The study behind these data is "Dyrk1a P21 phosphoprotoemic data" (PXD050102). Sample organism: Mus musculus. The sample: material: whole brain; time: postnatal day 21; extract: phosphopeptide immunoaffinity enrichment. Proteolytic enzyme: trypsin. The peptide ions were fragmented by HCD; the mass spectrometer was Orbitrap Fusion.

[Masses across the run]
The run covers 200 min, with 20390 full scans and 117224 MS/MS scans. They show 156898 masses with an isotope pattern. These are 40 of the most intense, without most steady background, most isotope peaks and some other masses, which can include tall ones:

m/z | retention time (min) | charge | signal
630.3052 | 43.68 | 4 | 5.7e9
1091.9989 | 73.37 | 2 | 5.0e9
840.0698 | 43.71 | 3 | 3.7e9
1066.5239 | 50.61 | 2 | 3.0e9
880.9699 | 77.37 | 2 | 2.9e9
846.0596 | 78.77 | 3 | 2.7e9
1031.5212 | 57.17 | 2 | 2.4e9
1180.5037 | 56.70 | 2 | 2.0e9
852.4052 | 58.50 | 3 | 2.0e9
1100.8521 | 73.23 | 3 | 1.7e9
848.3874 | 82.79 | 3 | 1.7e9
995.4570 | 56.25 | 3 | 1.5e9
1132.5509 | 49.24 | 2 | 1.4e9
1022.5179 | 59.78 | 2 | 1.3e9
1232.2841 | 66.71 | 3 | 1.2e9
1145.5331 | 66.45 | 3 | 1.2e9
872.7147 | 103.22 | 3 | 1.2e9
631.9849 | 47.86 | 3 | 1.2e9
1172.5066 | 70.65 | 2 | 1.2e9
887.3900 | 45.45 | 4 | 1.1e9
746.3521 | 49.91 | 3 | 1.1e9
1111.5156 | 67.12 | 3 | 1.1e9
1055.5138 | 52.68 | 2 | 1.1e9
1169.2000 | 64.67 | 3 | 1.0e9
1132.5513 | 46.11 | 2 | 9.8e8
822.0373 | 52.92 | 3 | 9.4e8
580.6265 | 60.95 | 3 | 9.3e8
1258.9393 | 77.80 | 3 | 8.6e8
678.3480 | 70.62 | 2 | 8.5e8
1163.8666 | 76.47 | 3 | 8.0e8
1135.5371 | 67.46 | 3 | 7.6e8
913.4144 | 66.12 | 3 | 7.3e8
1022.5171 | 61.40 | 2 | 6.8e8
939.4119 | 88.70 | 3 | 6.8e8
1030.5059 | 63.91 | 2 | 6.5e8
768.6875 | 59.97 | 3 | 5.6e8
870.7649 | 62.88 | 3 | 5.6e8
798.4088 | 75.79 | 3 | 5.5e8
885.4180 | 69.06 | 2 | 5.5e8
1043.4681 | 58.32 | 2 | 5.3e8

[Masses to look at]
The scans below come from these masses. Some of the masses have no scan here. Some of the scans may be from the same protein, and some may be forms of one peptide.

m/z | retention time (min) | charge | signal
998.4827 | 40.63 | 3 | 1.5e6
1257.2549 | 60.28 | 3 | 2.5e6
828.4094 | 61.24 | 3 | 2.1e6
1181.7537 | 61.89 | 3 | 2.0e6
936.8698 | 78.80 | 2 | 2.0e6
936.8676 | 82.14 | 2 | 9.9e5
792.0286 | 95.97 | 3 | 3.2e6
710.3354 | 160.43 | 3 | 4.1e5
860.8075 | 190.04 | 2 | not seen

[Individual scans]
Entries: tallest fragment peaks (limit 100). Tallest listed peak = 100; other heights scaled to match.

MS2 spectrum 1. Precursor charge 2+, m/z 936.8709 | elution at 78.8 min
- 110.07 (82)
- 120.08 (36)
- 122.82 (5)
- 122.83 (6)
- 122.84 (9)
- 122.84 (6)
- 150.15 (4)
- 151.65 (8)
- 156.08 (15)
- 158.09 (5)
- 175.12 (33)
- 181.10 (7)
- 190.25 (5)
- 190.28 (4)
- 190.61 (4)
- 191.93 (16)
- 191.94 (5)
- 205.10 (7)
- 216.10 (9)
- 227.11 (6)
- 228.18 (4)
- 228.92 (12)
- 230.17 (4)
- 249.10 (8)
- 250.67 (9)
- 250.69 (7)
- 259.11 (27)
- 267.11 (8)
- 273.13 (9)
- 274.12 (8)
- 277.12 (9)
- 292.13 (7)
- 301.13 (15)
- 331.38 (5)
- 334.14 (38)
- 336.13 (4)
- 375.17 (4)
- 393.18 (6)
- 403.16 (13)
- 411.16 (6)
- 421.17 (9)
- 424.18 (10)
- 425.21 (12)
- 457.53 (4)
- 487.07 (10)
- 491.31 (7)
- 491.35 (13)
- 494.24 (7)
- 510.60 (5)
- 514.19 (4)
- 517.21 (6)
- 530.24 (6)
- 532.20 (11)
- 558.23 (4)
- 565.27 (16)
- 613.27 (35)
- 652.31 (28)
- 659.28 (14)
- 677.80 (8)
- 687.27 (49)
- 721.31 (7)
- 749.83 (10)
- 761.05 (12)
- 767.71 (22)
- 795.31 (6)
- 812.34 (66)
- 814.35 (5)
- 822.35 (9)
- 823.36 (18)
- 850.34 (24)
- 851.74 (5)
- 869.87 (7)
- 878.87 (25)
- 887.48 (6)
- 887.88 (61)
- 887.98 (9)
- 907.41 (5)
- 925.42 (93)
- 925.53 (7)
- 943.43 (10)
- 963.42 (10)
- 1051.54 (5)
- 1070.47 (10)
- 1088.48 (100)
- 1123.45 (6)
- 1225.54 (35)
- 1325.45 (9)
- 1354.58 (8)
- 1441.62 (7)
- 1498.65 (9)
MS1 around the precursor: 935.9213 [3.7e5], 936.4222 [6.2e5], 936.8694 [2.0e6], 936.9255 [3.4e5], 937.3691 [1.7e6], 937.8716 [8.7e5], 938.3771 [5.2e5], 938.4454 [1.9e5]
Ranking:
* (+42.01)-SFGSEHYLC(+57.02)SAS(+79.97)SYR [95%]
From: Alpha-internexin (Ina, P46660)
Interpreted peaks: 110.07 -> imm H, 120.08 -> imm F, 158.09 -> y1-NH3, 175.12 -> y1, 205.10 -> internal-FG, 249.10 -> internal-EH-H2O, 259.11 -> b2-H2O, 267.11 -> internal-EH, 273.13 -> internal-HY-CO, 274.12 -> internal-FGS-H2O, 277.12 -> b2, 292.13 -> internal-FGS, 301.13 -> internal-HY, 334.14 -> b3, 393.18 -> a4, 403.16 -> b4-H2O, 411.16 -> internal-GSEH, 421.17 -> b4, 425.21 -> y3, 494.24 -> y4-H3PO4, 532.20 -> b5-H2O, 565.27 -> y5-H3PO4, 613.27 -> y10-H3PO4^2, 652.31 -> y6-H3PO4, 659.28 -> a6, 677.80 -> y11-H3PO4^2, 687.27 -> b6, 721.31 -> y12-H3PO4^2, 749.83 -> y13-H3PO4^2, 812.34 -> y7-H3PO4, 822.35 -> a7, 823.36 -> y14-H3PO4^2, 850.34 -> b7, 887.88 -> p-H3PO4^2, 925.42 -> y8-H3PO4, 963.42 -> b8, 1088.48 -> y9-H3PO4, 1123.45 -> b9, 1225.54 -> y10-H3PO4, 1354.58 -> y11-H3PO4, 1441.62 -> y12-H3PO4, 1498.65 -> y13-H3PO4

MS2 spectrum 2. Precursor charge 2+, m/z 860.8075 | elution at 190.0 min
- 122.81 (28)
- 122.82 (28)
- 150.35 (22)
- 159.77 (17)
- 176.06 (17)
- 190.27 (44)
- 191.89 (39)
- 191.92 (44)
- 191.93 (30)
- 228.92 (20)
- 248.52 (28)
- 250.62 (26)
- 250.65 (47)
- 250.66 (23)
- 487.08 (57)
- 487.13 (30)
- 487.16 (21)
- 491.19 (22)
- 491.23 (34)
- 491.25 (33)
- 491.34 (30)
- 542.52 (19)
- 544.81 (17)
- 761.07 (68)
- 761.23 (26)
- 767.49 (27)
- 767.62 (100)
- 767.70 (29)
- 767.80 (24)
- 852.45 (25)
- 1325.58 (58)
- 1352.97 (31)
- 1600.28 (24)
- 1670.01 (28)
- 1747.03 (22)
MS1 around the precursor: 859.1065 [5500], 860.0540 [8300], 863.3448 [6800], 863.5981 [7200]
Ranking: unassigned

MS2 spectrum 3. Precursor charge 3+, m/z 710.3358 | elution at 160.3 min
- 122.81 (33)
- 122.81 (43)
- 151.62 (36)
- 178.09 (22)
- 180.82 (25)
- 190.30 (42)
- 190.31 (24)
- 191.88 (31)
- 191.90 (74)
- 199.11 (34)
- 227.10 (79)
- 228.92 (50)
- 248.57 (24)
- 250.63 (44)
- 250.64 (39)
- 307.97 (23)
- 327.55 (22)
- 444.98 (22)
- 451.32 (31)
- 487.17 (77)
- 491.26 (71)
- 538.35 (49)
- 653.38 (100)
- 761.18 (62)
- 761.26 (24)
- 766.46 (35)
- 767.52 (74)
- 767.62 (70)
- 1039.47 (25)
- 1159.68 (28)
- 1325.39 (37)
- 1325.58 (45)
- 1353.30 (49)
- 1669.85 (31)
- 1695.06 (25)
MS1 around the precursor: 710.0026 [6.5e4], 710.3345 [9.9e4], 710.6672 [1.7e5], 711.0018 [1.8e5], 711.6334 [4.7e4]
Ranking: no confident match

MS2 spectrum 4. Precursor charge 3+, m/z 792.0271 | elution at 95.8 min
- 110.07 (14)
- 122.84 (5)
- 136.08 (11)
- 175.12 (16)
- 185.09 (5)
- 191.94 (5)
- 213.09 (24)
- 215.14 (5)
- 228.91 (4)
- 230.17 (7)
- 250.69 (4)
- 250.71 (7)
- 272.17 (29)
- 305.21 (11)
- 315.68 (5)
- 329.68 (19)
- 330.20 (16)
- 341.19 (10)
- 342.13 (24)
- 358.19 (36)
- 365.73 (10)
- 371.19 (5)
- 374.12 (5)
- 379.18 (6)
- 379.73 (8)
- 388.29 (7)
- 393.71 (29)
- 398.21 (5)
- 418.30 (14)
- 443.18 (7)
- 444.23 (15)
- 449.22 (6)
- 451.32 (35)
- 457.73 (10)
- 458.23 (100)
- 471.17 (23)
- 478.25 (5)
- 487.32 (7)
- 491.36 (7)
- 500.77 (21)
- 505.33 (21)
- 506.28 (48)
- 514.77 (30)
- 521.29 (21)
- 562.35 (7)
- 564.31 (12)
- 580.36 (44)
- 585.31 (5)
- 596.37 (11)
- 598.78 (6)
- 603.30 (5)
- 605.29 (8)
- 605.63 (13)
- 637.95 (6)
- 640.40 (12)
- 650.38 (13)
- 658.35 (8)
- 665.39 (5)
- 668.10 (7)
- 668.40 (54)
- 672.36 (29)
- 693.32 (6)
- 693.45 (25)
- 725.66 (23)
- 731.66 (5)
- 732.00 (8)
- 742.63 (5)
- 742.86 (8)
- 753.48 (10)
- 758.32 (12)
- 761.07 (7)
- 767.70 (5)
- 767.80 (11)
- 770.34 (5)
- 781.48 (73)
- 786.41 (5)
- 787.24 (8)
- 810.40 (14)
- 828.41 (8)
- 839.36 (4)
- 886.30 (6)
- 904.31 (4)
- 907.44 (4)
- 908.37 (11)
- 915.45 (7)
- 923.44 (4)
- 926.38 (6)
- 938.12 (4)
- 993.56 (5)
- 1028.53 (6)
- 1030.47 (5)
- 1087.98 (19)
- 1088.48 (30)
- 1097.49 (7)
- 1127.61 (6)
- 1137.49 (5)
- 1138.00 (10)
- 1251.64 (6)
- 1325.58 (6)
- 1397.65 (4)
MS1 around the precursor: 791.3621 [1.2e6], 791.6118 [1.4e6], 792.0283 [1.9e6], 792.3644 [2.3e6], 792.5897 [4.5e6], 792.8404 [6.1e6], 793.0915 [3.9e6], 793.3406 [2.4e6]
Ranking:
* (+304.21)-ISYIPDEEVSS(+79.97)PS(+79.97)PPHR [95%]
From: Insulin-like growth factor 2 mRNA-binding protein 2 (Igf2bp2, Q5SF07)
Interpreted peaks: 110.07 -> imm H, 136.08 -> imm Y, 175.12 -> y1, 305.21 -> intact tag, 342.13 -> internal-PDE, 374.12 -> internal-DEE, 418.30 -> b1, 471.17 -> internal-PDEE, 487.32 -> b2-H2O, 505.33 -> b2, 506.28 -> y4, 640.40 -> a3, 650.38 -> b3-H2O, 668.40 -> b3, 672.36 -> y6-H3PO4, 753.48 -> a4, 770.34 -> y6, 781.48 -> b4, 839.36 -> y7-H3PO4, 926.38 -> y8-H3PO4, 993.56 -> b6, 1251.64 -> b8

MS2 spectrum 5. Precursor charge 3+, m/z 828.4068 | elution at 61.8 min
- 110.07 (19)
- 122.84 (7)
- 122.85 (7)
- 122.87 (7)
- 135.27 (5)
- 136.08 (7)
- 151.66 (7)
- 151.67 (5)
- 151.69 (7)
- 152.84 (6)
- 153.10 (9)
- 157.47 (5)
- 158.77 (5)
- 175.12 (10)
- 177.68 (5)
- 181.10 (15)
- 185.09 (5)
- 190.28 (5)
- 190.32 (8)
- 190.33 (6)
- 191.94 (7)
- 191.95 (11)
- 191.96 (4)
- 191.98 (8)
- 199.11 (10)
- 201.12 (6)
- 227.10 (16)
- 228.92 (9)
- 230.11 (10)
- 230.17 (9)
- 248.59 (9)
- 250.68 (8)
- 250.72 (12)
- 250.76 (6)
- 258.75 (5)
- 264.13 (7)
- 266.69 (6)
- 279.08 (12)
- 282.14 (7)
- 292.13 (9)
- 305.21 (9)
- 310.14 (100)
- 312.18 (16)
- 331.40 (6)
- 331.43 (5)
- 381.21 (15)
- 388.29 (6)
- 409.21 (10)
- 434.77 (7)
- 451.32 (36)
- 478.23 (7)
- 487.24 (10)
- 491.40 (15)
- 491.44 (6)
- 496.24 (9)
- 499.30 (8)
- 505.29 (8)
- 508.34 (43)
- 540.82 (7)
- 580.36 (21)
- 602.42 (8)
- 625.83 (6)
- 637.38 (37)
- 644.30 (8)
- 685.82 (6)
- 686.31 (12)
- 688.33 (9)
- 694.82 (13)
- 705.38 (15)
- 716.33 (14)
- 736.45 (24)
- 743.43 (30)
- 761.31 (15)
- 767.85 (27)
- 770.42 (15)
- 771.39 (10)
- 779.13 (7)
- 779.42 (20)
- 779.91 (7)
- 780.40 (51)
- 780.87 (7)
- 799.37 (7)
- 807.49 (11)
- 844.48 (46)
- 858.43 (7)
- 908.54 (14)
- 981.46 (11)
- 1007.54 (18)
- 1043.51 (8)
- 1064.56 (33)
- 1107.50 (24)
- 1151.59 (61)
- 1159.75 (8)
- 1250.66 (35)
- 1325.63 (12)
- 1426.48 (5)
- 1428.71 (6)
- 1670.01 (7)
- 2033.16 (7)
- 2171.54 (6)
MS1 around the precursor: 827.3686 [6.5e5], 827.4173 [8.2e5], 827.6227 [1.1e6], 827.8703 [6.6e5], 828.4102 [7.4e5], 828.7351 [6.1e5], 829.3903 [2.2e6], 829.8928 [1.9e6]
Ranking:
* (+304.21)-EAAEM(+15.99)EGS(+79.97)PTTATAVEGK(+304.21) [95%]
From: Guanine nucleotide-binding protein G(s) subunit alpha isoforms XLas (Gnas, Q6R0H7)
Interpreted peaks: 305.21 -> intact tag, 451.32 -> y1, 505.29 -> b2, 508.34 -> y2, 540.82 -> y8^2, 637.38 -> y3, 705.38 -> b4, 736.45 -> y4, 807.49 -> y5, 908.54 -> y6, 981.46 -> b6, 1107.50 -> b8-H3PO4

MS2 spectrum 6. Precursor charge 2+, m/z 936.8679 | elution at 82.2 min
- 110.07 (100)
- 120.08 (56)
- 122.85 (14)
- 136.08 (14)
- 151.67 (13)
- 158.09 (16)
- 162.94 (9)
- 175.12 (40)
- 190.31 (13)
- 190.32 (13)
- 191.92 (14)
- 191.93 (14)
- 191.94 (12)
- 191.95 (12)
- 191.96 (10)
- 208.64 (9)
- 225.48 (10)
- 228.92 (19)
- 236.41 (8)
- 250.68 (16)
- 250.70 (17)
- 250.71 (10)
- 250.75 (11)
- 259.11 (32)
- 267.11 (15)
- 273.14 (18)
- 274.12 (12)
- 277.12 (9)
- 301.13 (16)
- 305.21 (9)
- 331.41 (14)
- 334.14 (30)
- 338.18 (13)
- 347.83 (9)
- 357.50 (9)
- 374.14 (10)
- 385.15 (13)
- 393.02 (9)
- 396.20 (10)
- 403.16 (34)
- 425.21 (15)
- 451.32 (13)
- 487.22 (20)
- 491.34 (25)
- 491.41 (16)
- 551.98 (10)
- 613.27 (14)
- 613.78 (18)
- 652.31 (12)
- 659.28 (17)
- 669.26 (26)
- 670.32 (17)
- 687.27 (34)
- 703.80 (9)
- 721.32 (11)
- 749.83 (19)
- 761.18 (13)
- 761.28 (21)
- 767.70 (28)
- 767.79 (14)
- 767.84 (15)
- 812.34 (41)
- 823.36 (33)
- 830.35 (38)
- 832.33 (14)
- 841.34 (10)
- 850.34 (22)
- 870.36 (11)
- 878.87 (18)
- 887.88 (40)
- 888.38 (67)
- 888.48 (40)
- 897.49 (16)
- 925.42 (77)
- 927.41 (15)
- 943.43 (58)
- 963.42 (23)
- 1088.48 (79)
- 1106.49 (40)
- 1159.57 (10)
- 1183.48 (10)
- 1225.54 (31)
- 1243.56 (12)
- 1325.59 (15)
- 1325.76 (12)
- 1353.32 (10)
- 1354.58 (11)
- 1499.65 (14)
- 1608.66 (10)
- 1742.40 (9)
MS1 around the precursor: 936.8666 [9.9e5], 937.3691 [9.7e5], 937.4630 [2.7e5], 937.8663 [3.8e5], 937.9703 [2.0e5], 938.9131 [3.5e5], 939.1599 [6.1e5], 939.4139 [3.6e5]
Same precursor as scan 1, but 3 min later. Recurring here: that scan's b2, b3, b6, b7, b8, y1 and y3.
Ranking:
* (+42.01)-SFGSEHYLC(+57.02)SAS(+79.97)SYR [60%]
* (+42.01)-SFGSEHYLC(+57.02)S(+79.97)ASSYR [35%]
The fragments leave the site open.
From: Alpha-internexin (Ina, P46660)
Interpreted peaks under the best match: 110.07 -> imm H, 120.08 -> imm F, 136.08 -> imm Y, 158.09 -> y1-NH3, 175.12 -> y1, 259.11 -> b2-H2O, 267.11 -> internal-EH, 273.14 -> internal-HY-CO, 277.12 -> b2, 301.13 -> internal-HY, 334.14 -> b3, 338.18 -> y2, 403.16 -> b4-H2O, 425.21 -> y3, 613.27 -> y10-H3PO4^2, 613.78 -> y10-H3PO4^2 iso1, 652.31 -> y6-H3PO4, 659.28 -> a6, 669.26 -> b6-H2O, 687.27 -> b6, 721.32 -> y12-H3PO4^2, 749.83 -> y13-H3PO4^2, 812.34 -> y7-H3PO4, 823.36 -> y14-H3PO4^2, 832.33 -> b7-H2O, 850.34 -> b7, 887.88 -> p-H3PO4^2, 888.38 -> p-H3PO4^2 iso1, 925.42 -> y8-H3PO4, 963.42 -> b8, 1088.48 -> y9-H3PO4, 1225.54 -> y10-H3PO4, 1354.58 -> y11-H3PO4

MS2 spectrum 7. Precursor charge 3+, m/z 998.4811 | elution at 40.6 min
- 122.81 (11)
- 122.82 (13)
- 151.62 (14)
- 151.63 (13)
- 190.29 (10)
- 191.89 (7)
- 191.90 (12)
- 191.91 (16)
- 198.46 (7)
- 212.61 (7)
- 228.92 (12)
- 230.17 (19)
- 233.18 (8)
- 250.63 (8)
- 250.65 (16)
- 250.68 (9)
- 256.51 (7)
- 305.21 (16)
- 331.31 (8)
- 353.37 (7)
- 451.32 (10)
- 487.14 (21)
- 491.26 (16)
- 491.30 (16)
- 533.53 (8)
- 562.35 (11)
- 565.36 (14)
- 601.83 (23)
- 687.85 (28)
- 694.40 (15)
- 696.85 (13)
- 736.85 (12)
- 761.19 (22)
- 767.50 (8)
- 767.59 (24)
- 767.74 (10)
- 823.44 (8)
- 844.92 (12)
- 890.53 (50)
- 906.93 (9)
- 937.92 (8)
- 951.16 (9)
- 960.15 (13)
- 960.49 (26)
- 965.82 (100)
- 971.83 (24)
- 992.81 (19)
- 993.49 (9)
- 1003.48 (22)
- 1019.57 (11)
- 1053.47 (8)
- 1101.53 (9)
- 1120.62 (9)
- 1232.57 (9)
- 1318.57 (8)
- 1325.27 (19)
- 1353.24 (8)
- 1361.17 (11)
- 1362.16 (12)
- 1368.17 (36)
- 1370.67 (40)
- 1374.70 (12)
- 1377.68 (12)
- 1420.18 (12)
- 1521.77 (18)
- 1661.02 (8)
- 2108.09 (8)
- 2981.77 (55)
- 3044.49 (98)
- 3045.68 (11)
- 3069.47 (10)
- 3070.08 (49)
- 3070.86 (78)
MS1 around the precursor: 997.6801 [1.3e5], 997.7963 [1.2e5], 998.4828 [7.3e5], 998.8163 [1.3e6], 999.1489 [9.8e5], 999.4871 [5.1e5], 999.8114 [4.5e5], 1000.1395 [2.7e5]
Ranking:
* (+304.21)-GTVT(+79.97)GERQSGDGQESTEPVENK(+304.21) [60%]
* (+304.21)-GTVTGERQS(+79.97)GDGQESTEPVENK(+304.21) [25%]
The fragments leave the site open.
From: Protein CASC3 (Casc3, Q8K3W3)
Interpreted peaks under the best match: 305.21 -> intact tag, 451.32 -> y1, 562.35 -> b3, 565.36 -> y2, 601.83 -> b9-H3PO4^2, 687.85 -> b11-H3PO4^2, 694.40 -> y3, 844.92 -> b14-H3PO4^2, 890.53 -> y5, 965.82 -> p-H3PO4^3, 992.81 -> p-NH3^3, 1003.48 -> b17-H3PO4^2, 1019.57 -> y6, 1101.53 -> b19-H3PO4^2, 1120.62 -> y7, 1374.70 -> b11-H3PO4, 1521.77 -> y11

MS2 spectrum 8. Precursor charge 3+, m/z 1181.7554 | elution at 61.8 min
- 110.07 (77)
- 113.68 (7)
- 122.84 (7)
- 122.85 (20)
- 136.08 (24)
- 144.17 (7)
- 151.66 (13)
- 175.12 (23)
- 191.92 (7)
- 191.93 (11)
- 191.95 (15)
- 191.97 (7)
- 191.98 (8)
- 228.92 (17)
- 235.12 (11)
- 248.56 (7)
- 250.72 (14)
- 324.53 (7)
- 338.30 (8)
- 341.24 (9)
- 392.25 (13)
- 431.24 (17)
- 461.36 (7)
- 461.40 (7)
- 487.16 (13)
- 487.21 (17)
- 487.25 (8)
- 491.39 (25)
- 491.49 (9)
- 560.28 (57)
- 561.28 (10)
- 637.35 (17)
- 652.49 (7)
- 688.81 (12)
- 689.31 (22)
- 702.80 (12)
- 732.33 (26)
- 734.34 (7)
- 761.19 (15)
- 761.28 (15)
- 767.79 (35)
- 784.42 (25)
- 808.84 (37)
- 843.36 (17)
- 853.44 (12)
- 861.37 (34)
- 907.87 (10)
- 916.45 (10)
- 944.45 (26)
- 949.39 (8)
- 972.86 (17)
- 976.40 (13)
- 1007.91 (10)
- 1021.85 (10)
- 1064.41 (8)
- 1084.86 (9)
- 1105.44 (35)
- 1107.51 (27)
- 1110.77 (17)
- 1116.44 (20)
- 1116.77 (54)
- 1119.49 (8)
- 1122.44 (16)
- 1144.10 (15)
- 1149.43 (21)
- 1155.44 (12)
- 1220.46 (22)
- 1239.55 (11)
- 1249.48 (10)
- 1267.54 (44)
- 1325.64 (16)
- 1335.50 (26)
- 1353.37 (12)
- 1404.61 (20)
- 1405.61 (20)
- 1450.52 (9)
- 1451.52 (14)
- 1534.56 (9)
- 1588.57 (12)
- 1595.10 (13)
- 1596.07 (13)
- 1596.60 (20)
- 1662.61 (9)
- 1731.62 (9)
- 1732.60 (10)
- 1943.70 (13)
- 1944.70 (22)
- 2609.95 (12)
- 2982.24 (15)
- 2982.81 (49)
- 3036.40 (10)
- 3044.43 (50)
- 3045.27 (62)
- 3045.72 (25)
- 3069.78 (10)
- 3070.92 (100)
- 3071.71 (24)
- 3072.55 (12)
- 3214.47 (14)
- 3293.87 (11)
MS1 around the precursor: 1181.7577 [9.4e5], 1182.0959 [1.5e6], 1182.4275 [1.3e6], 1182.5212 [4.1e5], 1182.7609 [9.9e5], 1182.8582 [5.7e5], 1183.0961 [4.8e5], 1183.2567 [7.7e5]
Ranking:
* (+304.21)-SSGTFC(+57.02)YC(+57.02)HPDS(+79.97)ET(+79.97)DDDEDEGDEQQR [99%]
From: Germ cell-less protein-like 1 (Gmcl1, Q920G9)
Interpreted peaks: 110.07 -> imm H, 136.08 -> imm Y, 175.12 -> y1, 392.25 -> b1, 431.24 -> y3, 560.28 -> y4, 637.35 -> b4, 702.80 -> b9^2, 732.33 -> y6, 784.42 -> b5, 808.84 -> b11^2, 843.36 -> y7-H2O, 861.37 -> y7, 907.87 -> b13-H3PO4^2, 916.45 -> a6, 944.45 -> b6, 976.40 -> y8, 1105.44 -> y9, 1107.51 -> b7, 1220.46 -> y10, 1239.55 -> a8, 1267.54 -> b8, 1335.50 -> y11, 1404.61 -> b9, 1405.61 -> b9 iso1, 1450.52 -> y12, 1451.52 -> y12 iso1, 1662.61 -> y14-H3PO4

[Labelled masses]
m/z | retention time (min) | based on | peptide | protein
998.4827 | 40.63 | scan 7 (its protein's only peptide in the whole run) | (+304.21)-GTVT(+79.97)GERQSGDGQESTEPVENK(+304.21) (site uncertain) | Casc3 (rests on one peptide)
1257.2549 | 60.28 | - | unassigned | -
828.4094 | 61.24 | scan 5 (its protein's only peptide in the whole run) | (+304.21)-EAAEM(+15.99)EGS(+79.97)PTTATAVEGK(+304.21) | Gnas (rests on one peptide)
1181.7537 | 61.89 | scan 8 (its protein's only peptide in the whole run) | (+304.21)-SSGTFC(+57.02)YC(+57.02)HPDS(+79.97)ET(+79.97)DDDEDEGDEQQR | Gmcl1 (rests on one peptide)
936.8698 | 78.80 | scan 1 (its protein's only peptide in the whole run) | (+42.01)-SFGSEHYLC(+57.02)SAS(+79.97)SYR | Ina (rests on one peptide)
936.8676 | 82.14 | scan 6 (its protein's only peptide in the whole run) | (+42.01)-SFGSEHYLC(+57.02)SAS(+79.97)SYR (site uncertain) | Ina (rests on one peptide)
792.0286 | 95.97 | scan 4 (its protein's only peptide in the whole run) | (+304.21)-ISYIPDEEVSS(+79.97)PS(+79.97)PPHR | Igf2bp2 (rests on one peptide)
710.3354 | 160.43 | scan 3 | unassigned | -
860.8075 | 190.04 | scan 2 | unassigned | -